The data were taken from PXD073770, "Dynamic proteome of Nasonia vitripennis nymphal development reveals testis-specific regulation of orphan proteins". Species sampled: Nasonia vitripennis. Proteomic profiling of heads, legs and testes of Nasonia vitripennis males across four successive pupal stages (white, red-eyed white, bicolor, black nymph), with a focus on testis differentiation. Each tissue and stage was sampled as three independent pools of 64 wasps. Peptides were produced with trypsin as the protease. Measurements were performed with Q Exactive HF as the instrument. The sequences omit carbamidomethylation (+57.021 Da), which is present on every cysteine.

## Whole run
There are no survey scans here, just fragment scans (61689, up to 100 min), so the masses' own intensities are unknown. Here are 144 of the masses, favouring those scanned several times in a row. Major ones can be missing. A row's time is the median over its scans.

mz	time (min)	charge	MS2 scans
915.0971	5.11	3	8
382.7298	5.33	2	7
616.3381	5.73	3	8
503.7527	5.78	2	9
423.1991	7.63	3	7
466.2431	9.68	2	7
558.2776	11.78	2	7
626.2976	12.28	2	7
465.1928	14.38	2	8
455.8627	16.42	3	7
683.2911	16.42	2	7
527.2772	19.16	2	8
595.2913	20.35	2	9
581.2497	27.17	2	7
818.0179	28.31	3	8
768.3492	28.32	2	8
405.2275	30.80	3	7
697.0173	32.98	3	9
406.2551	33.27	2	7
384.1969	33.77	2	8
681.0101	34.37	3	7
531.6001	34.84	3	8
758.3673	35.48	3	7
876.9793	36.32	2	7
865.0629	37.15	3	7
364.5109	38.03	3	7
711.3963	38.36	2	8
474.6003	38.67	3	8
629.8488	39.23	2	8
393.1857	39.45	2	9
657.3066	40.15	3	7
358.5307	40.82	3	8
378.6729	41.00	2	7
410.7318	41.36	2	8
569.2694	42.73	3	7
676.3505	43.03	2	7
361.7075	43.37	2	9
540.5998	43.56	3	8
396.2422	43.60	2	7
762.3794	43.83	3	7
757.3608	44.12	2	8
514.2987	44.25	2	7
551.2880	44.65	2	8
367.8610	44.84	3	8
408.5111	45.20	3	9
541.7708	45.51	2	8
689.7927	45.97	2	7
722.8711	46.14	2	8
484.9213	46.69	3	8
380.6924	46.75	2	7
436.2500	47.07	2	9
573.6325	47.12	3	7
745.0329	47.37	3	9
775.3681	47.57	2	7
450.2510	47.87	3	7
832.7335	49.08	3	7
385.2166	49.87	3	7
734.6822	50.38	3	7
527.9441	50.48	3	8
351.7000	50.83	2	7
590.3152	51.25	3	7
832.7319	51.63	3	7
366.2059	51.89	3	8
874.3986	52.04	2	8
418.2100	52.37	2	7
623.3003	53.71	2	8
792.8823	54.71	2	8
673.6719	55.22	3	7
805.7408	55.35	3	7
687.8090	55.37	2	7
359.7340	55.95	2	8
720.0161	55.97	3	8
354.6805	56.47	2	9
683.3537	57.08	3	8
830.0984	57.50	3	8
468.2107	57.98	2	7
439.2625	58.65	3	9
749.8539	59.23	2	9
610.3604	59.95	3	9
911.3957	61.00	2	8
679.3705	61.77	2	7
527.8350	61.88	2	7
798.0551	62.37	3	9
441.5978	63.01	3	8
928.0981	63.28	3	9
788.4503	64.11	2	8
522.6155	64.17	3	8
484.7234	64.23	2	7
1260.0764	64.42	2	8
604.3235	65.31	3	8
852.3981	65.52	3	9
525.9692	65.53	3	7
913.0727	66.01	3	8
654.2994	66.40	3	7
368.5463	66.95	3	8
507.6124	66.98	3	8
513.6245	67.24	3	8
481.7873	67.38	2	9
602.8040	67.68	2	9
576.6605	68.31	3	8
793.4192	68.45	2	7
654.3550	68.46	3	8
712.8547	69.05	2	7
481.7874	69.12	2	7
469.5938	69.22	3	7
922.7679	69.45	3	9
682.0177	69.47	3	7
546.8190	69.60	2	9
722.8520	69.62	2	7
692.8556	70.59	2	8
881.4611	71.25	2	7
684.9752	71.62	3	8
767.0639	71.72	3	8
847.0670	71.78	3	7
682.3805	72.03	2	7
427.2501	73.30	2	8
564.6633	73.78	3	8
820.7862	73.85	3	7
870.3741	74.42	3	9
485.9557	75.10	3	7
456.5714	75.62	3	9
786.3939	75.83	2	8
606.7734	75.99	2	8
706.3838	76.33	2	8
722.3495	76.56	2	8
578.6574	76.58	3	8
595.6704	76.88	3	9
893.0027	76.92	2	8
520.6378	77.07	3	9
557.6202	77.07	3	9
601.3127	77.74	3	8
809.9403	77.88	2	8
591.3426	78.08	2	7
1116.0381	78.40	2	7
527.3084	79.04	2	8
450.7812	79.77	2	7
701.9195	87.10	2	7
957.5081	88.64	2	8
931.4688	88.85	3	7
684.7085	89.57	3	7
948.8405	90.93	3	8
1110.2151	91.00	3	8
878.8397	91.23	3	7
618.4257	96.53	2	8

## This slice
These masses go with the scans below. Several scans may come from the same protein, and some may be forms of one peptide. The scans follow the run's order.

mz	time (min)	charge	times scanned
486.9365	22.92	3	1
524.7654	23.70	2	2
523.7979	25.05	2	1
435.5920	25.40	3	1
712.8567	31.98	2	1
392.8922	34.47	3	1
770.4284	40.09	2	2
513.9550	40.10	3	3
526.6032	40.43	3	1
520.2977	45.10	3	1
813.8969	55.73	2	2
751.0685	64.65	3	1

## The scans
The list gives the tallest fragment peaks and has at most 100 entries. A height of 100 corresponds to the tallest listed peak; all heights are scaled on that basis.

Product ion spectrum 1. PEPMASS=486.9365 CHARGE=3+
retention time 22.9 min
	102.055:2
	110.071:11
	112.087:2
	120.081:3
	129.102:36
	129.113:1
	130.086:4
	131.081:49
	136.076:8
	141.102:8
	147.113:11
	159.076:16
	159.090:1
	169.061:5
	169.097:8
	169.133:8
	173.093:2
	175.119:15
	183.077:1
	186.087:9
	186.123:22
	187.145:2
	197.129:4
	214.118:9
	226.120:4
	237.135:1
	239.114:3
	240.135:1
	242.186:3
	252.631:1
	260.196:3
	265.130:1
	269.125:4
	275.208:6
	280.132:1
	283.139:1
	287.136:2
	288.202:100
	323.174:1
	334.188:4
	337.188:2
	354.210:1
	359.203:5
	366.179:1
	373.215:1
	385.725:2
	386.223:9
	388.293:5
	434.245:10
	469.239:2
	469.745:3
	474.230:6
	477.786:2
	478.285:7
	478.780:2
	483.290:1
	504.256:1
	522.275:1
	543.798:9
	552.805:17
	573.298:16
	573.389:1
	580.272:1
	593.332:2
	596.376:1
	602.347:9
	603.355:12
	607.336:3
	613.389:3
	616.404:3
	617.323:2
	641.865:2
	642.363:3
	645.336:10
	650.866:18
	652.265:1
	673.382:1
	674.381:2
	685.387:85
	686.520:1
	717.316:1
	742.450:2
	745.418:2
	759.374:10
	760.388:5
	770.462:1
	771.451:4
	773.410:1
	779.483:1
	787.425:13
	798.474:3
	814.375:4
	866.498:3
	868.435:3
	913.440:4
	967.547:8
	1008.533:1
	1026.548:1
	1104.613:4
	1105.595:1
Best candidate: SAPVHTSYEVLKK (0.99)
Source protein: SAP domain-containing protein (100114158, A0A7M7G652)
What each peak is:
- y1, 147.113
- y2, 275.208
- y3, 388.293
- y5, 616.404
- y7, 866.498
- y8, 967.547
- y9, 1104.613
- y9++, 552.805
- y10++, 602.347
- y11++, 650.866
- y11+++, 434.245
- b2, 159.076
- y1-H2O, 129.102
- y1-NH3, 130.086
- y9-H2O++, 543.798
- y10-H2O++, 593.332
- y11-H2O++, 641.865
- b4-H2O, 337.188
- a2, 131.081
- int(PVH), 334.188
- immonium E, 102.055
- immonium H, 110.071
- immonium Y, 136.076

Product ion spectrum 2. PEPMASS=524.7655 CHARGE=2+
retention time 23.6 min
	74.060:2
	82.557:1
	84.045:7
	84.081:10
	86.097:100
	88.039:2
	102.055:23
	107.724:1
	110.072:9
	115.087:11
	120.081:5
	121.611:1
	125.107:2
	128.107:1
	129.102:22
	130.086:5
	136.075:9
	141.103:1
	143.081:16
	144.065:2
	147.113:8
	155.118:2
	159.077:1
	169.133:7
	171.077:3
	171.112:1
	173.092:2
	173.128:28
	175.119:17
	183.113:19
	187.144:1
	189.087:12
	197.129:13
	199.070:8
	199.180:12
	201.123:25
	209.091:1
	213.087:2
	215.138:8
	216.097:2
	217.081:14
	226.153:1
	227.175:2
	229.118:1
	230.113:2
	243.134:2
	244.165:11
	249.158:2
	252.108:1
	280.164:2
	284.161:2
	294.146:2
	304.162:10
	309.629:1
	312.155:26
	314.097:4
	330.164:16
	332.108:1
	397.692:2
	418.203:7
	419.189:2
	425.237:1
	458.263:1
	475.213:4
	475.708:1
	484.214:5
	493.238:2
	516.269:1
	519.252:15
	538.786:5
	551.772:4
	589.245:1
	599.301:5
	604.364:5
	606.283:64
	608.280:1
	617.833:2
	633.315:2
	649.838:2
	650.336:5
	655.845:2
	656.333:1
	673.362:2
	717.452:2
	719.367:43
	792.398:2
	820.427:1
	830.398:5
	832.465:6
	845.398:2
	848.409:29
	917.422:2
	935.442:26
Best candidate: LSELSTNER (0.99)
Source protein: SAP domain-containing protein (100114158, A0A7M7G652)
What each peak is:
- y1, 175.119
- y2, 304.162
- y3, 418.203
- y4, 519.252
- y5, 606.283
- y6, 719.367
- y7, 848.409
- y8, 935.442
- b2, 201.123
- b3, 330.164
- y7-H2O, 830.398
- b2-H2O, 183.113
- b3-H2O, 312.155
- b4-H2O, 425.237
- a2, 173.128
- int(ST-H2O), 171.077
- int(ST), 189.087
- int(SE-H2O), 199.070
- int(EL-CO), 215.138
- int(TN), 216.097
- int(SE), 217.081
- int(EL), 243.134
- immonium T, 74.060
- immonium E-H2O, 84.045
- immonium L/I, 86.097
- immonium E, 102.055

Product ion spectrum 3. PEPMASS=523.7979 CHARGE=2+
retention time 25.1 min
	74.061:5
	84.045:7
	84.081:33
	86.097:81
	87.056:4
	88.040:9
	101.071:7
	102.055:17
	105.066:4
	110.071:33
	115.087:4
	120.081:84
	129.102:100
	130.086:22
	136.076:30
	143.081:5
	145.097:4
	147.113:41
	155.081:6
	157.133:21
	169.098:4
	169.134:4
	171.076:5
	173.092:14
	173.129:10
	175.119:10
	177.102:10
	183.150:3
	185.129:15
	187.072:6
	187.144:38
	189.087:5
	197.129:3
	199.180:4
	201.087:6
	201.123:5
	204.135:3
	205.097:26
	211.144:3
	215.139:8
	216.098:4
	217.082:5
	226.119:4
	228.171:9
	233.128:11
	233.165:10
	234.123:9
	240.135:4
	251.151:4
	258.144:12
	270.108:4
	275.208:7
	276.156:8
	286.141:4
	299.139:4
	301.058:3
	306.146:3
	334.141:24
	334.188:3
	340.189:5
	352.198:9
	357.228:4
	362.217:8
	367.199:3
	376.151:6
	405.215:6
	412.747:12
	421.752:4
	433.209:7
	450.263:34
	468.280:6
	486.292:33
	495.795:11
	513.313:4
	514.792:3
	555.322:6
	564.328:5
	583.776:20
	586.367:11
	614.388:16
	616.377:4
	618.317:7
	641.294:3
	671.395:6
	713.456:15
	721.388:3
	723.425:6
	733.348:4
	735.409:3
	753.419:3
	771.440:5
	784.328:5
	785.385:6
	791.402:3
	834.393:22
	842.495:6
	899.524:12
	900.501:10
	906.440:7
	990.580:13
Best candidate: FGEVKPIEK (0.99)
Source protein: SAP domain-containing protein (100114158, A0A7M7G652)
What each peak is:
- y1, 147.113
- y2, 276.156
- y4, 486.292
- y5, 614.388
- y6, 713.456
- y6++, 357.228
- y7, 842.495
- y7++, 421.752
- y8, 899.524
- y8++, 450.263
- b2, 205.097
- b3, 334.141
- b4, 433.209
- b7, 771.440
- y1-H2O, 129.102
- y1-NH3, 130.086
- y2-H2O, 258.144
- y4-H2O, 468.280
- y7-H2O++, 412.747
- a2, 177.102
- a3, 306.146
- a4, 405.215
- p-H2O++, 514.792
- int(PI-CO), 183.150
- int(GE), 187.072
- int(PI), 211.144
- int(VK), 228.171
- int(GEV), 286.141
- int(PIE), 340.189
- immonium E-H2O, 84.045
- immonium K-NH3, 84.081
- immonium L/I, 86.097
- immonium E, 102.055
- immonium F, 120.081

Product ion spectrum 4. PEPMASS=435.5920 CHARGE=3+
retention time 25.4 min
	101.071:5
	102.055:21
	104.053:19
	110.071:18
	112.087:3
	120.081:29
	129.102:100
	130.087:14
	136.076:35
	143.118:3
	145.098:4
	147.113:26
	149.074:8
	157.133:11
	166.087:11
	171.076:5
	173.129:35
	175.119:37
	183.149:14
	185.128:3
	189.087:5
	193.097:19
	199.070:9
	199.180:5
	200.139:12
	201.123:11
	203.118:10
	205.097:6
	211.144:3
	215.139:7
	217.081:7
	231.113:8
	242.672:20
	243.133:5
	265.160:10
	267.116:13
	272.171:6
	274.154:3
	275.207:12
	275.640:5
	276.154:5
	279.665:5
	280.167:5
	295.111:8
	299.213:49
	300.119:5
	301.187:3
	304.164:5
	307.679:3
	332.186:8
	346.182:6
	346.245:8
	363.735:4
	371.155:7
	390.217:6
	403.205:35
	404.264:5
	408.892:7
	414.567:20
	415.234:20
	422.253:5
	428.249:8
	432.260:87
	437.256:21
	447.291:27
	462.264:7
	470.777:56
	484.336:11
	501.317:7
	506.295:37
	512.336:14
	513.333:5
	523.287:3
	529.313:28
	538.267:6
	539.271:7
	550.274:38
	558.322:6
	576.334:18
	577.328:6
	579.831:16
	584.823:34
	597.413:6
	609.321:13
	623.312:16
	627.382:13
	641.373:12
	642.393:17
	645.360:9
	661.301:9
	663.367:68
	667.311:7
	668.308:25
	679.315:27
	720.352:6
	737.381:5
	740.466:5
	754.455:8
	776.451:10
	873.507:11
Best candidate: KFGVPLSETAKK (0.99)
Source protein: SAP domain-containing protein (100114158, A0A7M7G652)
What each peak is:
- y1, 147.113
- y2, 275.207
- y3, 346.245
- y4, 447.291
- y5, 576.334
- y6, 663.367
- y6++, 332.186
- y7, 776.451
- y8, 873.507
- y8++, 437.256
- b4, 432.260
- b5, 529.313
- b5++, 265.160
- b6, 642.393
- b11++, 579.831
- y1-H2O, 129.102
- y1-NH3, 130.087
- y5-H2O, 558.322
- y5-H2O++, 279.665
- y6-H2O, 645.360
- y8-H2O++, 428.249
- y10-H2O++, 506.295
- b4-NH3, 415.234
- a4, 404.264
- a5, 501.317
- int(TAK), 301.187
- int(FGV), 304.164
- immonium E, 102.055
- immonium F, 120.081
Probable second peptide in the scan: RKGGIIEFGGNR [z=3] - y1 175.119, y3 346.182, y4 403.205, y5 550.274, y6 679.315, b7 754.455

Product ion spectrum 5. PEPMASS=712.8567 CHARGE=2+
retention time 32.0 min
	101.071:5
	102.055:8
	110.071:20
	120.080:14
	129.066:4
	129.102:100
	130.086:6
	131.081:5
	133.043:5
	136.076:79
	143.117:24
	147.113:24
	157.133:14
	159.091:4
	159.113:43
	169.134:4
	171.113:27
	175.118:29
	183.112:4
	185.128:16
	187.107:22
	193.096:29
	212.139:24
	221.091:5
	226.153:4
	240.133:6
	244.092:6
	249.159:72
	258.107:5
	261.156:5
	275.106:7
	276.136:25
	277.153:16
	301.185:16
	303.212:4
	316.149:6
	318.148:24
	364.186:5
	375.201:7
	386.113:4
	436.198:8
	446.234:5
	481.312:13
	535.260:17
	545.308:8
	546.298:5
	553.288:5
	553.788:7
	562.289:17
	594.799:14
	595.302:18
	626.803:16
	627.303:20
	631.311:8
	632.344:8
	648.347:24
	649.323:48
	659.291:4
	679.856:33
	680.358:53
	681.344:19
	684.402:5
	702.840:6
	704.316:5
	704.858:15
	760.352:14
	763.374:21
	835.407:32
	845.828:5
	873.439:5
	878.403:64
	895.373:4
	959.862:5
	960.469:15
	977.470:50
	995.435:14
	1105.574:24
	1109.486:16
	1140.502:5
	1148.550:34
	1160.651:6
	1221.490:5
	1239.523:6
Best candidate: YLSTSLEQQNNK (0.99)
Source protein: LIM zinc-binding domain-containing protein (A0A7M7H1U9)
What each peak is:
- y1, 147.113
- y2, 261.156
- y3, 375.201
- y5, 631.311
- y6, 760.352
- y7, 873.439
- y8, 960.469
- y10, 1148.550
- b2, 277.153
- b3, 364.186
- y1-H2O, 129.102
- y1-NH3, 130.086
- a2, 249.159
- immonium Q, 101.071
- immonium E, 102.055
- immonium Y, 136.076
Probable second peptide in the scan: AVM[Oxidation]KVDDIVCTR [z=2] - b2 171.113, y1 175.118, b3 318.148, y3 436.198, y4 535.260, b5 545.308, y5 648.347, y6 763.374, y7 878.403, y8 977.470

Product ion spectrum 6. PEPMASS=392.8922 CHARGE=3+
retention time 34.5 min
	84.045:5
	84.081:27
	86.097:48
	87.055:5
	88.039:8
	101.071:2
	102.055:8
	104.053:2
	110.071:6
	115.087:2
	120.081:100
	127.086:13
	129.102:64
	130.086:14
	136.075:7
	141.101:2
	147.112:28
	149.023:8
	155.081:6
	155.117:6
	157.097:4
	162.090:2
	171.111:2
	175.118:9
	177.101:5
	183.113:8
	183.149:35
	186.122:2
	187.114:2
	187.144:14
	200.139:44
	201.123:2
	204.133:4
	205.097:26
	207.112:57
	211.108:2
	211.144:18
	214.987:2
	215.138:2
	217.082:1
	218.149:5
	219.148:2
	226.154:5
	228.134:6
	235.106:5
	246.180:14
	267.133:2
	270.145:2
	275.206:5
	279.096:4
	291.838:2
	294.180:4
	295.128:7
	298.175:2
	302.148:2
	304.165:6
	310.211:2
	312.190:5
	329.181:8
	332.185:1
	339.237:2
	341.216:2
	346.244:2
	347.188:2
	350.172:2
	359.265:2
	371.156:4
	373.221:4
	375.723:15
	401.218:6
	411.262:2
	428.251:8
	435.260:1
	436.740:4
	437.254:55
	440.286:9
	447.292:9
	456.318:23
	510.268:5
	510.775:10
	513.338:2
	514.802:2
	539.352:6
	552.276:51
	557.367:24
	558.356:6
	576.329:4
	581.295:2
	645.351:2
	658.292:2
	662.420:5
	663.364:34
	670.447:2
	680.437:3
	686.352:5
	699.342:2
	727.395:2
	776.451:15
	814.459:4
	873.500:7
Against scan 4, this peptide measures about 128.10 Da lighter. Recurring here: that scan's y3, y4, y5, y6, y6++, y7, y8 and y8++. Shifted by that mass: scan 4's b4 to 304.165 (b3 here), b5 to 401.218 (b4 here).
Best candidate: FGVPLSETAKK (0.99)
Source protein: SAP domain-containing protein (100114158, A0A7M7G652)
What each peak is:
- y1, 147.112
- y2, 275.206
- y3, 346.244
- y4, 447.292
- y5, 576.329
- y6, 663.364
- y6++, 332.185
- y7, 776.451
- y8, 873.500
- y8++, 437.254
- y8+++, 291.838
- b2, 205.097
- b3, 304.165
- b4, 401.218
- y1-H2O, 129.102
- y1-NH3, 130.086
- y6-H2O, 645.351
- y8-H2O++, 428.251
- a2, 177.101
- a4, 373.221
- int(PLS), 298.175
- int(VPL), 310.211
- immonium E-H2O, 84.045
- immonium K-NH3, 84.081
- immonium L/I, 86.097
- immonium E, 102.055
- immonium F, 120.081
Probable second peptide in the scan: NLTPIVK [z=2] - b2 228.134, y2 246.180, b3 329.181, y3 359.265, y4 456.318, y5 557.367, y6 670.447

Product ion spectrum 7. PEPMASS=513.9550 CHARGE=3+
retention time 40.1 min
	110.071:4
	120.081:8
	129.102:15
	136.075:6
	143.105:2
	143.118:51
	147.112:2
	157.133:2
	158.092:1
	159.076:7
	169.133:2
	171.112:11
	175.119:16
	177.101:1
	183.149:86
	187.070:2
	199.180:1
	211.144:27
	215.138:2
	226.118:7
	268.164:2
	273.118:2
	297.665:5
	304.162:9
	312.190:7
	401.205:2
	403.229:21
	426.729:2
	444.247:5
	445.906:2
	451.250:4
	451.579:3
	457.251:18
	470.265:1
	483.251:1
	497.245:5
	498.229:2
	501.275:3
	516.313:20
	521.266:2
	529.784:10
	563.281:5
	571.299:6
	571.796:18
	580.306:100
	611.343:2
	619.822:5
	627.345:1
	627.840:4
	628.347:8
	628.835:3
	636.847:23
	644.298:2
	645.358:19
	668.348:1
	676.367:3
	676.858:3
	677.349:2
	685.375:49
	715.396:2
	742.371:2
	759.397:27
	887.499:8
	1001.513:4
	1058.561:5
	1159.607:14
Best candidate: GLPITGNKNELVER (0.99)
Source protein: SAP domain-containing protein (100114158, A0A7M7G652)
What each peak is:
- y1, 175.119
- y2, 304.162
- y3, 403.229
- y4, 516.313
- y5, 645.358
- y6, 759.397
- y7, 887.499
- y7++, 444.247
- y8++, 501.275
- y9, 1058.561
- y9++, 529.784
- y10, 1159.607
- y10++, 580.306
- y11++, 636.847
- y12++, 685.375
- y12+++, 457.251
- b2, 171.112
- b3, 268.164
- y1-NH3, 158.092
- y5-H2O, 627.345
- y6-NH3, 742.371
- y9-NH3++, 521.266
- y10-H2O++, 571.299
- y10-NH3++, 571.796
- y11-H2O++, 627.840
- y12-H2O++, 676.367
- y12-NH3++, 676.858
- a2, 143.118
- int(TG), 159.076
- int(LP-CO), 183.149
- int(LP), 211.144
- int(IT), 215.138
- int(TGN), 273.118
- int(PIT), 312.190

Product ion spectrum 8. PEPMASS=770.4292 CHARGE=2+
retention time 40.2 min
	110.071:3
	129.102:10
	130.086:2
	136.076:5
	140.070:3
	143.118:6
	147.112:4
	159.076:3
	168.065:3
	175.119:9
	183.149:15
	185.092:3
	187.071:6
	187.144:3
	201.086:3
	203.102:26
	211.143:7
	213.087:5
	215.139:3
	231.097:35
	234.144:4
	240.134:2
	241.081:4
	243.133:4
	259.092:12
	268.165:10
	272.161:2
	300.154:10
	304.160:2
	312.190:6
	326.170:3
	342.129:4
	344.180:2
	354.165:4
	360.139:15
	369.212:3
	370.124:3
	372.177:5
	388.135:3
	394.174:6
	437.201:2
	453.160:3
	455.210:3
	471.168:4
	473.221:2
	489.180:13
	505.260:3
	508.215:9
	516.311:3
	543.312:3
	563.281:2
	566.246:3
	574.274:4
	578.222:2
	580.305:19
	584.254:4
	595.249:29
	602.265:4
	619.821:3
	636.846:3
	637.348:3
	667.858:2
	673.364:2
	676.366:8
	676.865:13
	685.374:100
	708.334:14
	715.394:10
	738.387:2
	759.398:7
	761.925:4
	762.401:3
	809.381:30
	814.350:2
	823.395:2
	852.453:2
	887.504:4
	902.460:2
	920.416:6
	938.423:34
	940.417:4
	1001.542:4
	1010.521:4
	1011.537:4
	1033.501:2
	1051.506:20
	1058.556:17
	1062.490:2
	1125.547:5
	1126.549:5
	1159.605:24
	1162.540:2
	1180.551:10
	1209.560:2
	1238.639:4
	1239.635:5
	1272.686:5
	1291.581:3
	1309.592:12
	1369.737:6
The same neutral mass as scan 7, at another charge and at about the same time. Recurring here: scan 7's y2, y4, y6, y9, y10, y10++, y11++ and y12++.
Best candidate: GLPITGNKNELVER (0.99)
Source protein: SAP domain-containing protein (100114158, A0A7M7G652)
What each peak is:
- y1, 175.119
- y2, 304.160
- y4, 516.311
- y6, 759.398
- y8, 1001.542
- y9, 1058.556
- y10, 1159.605
- y10++, 580.305
- y11, 1272.686
- y11++, 636.846
- y12, 1369.737
- y12++, 685.374
- b3, 268.165
- y12-H2O++, 676.366
- y12-NH3++, 676.865
- a2, 143.118
- int(ITG), 272.161
- int(PIT), 312.190
- int(PITG), 369.212
- y11++ 13C, 637.348
Probable second peptide in the scan: TEEELETLSNCSK [z=2] - y1 147.112, b2 231.097, y2 234.144, b3 360.139, y3 394.174, b4 489.180, y4 508.215, y5 595.249, b5 602.265, y6 708.334, y7 809.381, y8 938.423, y9 1051.506, y10 1180.551, y11 1309.592

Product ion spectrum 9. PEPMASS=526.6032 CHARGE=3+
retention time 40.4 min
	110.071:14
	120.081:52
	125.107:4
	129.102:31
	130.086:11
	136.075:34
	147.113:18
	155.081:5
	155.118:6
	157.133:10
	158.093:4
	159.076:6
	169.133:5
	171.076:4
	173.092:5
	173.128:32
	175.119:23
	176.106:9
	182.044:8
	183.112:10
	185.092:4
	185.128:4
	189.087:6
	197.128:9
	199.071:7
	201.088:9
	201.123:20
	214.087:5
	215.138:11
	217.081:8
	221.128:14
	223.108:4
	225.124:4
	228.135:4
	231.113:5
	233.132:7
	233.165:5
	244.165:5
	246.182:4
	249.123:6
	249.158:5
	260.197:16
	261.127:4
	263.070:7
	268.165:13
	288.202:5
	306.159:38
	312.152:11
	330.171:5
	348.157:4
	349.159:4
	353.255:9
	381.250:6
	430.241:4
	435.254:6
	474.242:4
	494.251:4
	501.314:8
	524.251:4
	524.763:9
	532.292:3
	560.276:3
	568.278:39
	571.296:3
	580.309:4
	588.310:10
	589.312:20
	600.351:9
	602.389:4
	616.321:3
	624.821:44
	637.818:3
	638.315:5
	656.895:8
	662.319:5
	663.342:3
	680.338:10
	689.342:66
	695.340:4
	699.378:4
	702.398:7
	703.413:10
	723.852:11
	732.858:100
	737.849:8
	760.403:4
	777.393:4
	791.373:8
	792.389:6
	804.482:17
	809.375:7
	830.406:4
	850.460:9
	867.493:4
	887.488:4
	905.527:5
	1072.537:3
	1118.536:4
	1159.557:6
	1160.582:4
Best candidate: LSELSTNERLEMR (0.99)
Source protein: SAP domain-containing protein (100114158, A0A7M7G652)
What each peak is:
- y1, 175.119
- y2, 306.159
- y7++, 474.242
- y8++, 524.763
- y9++, 568.278
- y10++, 624.821
- y11++, 689.342
- y12++, 732.858
- b2, 201.123
- y1-NH3, 158.093
- y11-H2O++, 680.338
- y12-H2O++, 723.852
- b2-H2O, 183.112
- b3-H2O, 312.152
- a2, 173.128
- int(ST-H2O), 171.076
- int(ST), 189.087
- int(SE-H2O), 199.071
- int(SE), 217.081

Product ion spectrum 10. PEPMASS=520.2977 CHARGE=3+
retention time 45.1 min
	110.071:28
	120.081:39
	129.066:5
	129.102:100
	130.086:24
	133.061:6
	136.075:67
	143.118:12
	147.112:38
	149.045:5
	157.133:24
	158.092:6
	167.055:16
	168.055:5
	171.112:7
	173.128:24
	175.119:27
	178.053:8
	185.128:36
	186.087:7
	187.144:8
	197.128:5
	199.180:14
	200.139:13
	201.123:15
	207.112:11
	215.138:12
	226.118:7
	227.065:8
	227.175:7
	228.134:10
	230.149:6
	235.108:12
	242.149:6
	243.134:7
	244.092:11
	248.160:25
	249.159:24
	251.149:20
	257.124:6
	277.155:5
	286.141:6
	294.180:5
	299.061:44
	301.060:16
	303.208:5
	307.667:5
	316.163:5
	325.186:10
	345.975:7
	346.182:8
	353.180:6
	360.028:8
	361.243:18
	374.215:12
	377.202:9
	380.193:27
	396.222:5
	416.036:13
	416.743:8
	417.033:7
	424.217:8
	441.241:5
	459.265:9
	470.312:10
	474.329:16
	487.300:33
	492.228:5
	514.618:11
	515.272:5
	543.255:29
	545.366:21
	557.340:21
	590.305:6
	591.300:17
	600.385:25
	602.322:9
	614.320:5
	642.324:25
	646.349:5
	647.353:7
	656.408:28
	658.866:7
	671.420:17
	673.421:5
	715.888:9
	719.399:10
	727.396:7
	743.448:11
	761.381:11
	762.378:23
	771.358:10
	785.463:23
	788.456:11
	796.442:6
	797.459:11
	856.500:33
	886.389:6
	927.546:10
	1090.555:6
Best candidate: KNIIEEIKVDTEK (0.85); none of these (0.15)
Source protein: SAP domain-containing protein (100114158, A0A7M7G652)
What each peak is:
- y1, 147.112
- y3, 377.202
- y4, 492.228
- y5, 591.300
- y7++, 416.743
- y9, 1090.555
- y10++, 602.322
- y11++, 658.866
- y12++, 715.888
- b6, 727.396
- y1-H2O, 129.102
- y1-NH3, 130.086
- b2-NH3, 226.118
- p-NH3+++, 514.618

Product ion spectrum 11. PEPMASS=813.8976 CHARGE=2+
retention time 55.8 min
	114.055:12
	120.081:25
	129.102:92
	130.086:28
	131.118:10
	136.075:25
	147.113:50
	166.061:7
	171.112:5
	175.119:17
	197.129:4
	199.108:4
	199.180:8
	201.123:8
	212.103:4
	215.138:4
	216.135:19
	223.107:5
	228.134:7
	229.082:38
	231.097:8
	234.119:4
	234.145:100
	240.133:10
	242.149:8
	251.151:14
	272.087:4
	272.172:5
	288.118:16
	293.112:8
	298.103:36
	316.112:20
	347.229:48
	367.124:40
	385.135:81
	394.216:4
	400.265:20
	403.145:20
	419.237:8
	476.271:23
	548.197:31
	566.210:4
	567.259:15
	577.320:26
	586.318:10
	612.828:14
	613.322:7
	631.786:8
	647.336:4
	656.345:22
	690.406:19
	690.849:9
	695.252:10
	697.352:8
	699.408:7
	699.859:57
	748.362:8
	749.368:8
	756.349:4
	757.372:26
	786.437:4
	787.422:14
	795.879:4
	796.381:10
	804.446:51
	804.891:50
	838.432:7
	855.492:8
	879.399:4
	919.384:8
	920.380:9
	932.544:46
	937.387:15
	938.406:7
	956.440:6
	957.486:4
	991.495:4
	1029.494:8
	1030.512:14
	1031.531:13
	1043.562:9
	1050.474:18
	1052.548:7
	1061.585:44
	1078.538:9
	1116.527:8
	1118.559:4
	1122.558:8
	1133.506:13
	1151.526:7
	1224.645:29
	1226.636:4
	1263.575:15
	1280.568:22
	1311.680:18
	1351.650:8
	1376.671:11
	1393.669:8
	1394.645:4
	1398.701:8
Best candidate: [Acetyl]-ADSSYEKNLTELSK (0.99)
Source protein: SAP domain-containing protein (100114158, A0A7M7G652)
What each peak is:
- y1, 147.113
- y2, 234.145
- y3, 347.229
- y4, 476.271
- y5, 577.320
- y6, 690.406
- y7, 804.446
- y8, 932.544
- y9, 1061.585
- y10, 1224.645
- y10++, 612.828
- y11, 1311.680
- y11++, 656.345
- y12, 1398.701
- y12++, 699.859
- y13++, 757.372
- b1, 114.055
- b2, 229.082
- b3, 316.112
- b4, 403.145
- b5, 566.210
- b6, 695.252
- b8, 937.387
- b9, 1050.474
- b10, 1151.526
- b11, 1280.568
- y1-H2O, 129.102
- y1-NH3, 130.086
- y2-H2O, 216.135
- y7-H2O, 786.437
- y7-NH3, 787.422
- y7-NH3++, 394.216
- y11-H2O++, 647.336
- y12-H2O++, 690.849
- y13-H2O++, 748.362
- b3-H2O, 298.103
- b4-H2O, 385.135
- b5-H2O, 548.197
- b8-H2O, 919.384
- b10-H2O, 1133.506
- b10-H2O++, 567.259
- b11-H2O++, 631.786
- a3, 288.118
- p-H2O++, 804.891
- int(LT-H2O), 197.129
- int(LS), 201.123
- int(LT), 215.138
- int(NL), 228.134
- int(TE), 231.097
- int(YE), 293.112
- immonium Y, 136.075
- b8-H2O 13C, 920.380

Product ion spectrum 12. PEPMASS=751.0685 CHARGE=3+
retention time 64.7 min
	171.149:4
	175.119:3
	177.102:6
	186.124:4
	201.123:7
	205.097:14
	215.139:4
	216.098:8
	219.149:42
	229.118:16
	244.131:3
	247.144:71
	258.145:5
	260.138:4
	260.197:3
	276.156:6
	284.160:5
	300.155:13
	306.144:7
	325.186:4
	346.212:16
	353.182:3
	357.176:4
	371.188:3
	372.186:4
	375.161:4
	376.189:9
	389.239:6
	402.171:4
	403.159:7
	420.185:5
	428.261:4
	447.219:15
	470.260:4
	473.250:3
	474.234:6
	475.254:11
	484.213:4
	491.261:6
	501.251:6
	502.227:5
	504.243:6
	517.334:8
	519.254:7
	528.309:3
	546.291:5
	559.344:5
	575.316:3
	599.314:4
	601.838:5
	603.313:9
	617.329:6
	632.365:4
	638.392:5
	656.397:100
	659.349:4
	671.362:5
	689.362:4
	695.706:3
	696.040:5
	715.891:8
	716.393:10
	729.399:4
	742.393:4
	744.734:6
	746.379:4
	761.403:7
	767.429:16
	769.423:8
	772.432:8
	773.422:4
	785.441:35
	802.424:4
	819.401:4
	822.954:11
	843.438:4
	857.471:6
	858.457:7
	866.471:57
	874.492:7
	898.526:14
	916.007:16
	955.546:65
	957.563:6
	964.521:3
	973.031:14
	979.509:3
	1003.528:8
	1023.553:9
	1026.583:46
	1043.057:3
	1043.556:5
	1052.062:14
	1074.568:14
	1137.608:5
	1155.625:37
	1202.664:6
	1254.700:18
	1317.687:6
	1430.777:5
Best candidate: FGTNVSTILDKAELEDKIEK via the M+1 peak (0.99)
Source protein: SAP domain-containing protein (100114158, A0A7M7G652)
What each peak is:
- y2, 276.156
- y3, 389.239
- y4, 517.334
- y5, 632.365
- y6, 761.403
- y7, 874.492
- y8, 1003.528
- y9, 1074.568
- y10, 1202.664
- y10++, 601.838
- y11, 1317.687
- y11++, 659.349
- y12, 1430.777
- y12++, 715.891
- y13++, 772.432
- y14++, 822.954
- y15++, 866.471
- y16++, 916.007
- y17++, 973.031
- y18++, 1023.553
- y19++, 1052.062
- b2, 205.097
- b3, 306.144
- b4, 420.185
- b5, 519.254
- y2-H2O, 258.145
- y17-NH3++, 964.521
- y19-H2O++, 1043.057
- b4-NH3, 403.159
- b5-H2O, 501.251
- b5-NH3, 502.227
- b18-NH3++, 979.509
- a2, 177.102
- a5, 491.261
- p-H2O+++, 744.734
- int(GTNV), 372.186
- y12++ 13C, 716.393
- y19-H2O++ 13C, 1043.556

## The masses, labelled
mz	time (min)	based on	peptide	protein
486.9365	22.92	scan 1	SAPVHTSYEVLKK	SAP domain-containing protein (A0A7M7G652)
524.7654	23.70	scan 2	LSELSTNER	SAP domain-containing protein (A0A7M7G652)
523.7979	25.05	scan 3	FGEVKPIEK	SAP domain-containing protein (A0A7M7G652)
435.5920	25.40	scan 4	KFGVPLSETAKK	SAP domain-containing protein (A0A7M7G652)
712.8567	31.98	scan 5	YLSTSLEQQNNK	LIM zinc-binding domain-containing protein (A0A7M7H1U9)
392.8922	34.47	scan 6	FGVPLSETAKK	SAP domain-containing protein (A0A7M7G652)
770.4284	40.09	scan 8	GLPITGNKNELVER	SAP domain-containing protein (A0A7M7G652)
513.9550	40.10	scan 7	GLPITGNKNELVER	SAP domain-containing protein (A0A7M7G652)
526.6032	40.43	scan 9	LSELSTNERLEMR	SAP domain-containing protein (A0A7M7G652)
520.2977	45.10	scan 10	KNIIEEIKVDTEK	SAP domain-containing protein (A0A7M7G652)
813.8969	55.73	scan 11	[Acetyl]-ADSSYEKNLTELSK	SAP domain-containing protein (A0A7M7G652)
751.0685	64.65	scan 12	FGTNVSTILDKAELEDKIEK via the M+1 peak	SAP domain-containing protein (A0A7M7G652)

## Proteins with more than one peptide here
- Scans 1, 2, 3, 4, 6, 7, 8, 9, 10, 11 and 12: 10 peptides of SAP domain-containing protein (100114158, A0A7M7G652). These scans cover residues 2-15, 29-42, 110-122, 143-155, 158-169, 196-208, 213-232 and 237-245 of its 255 residues.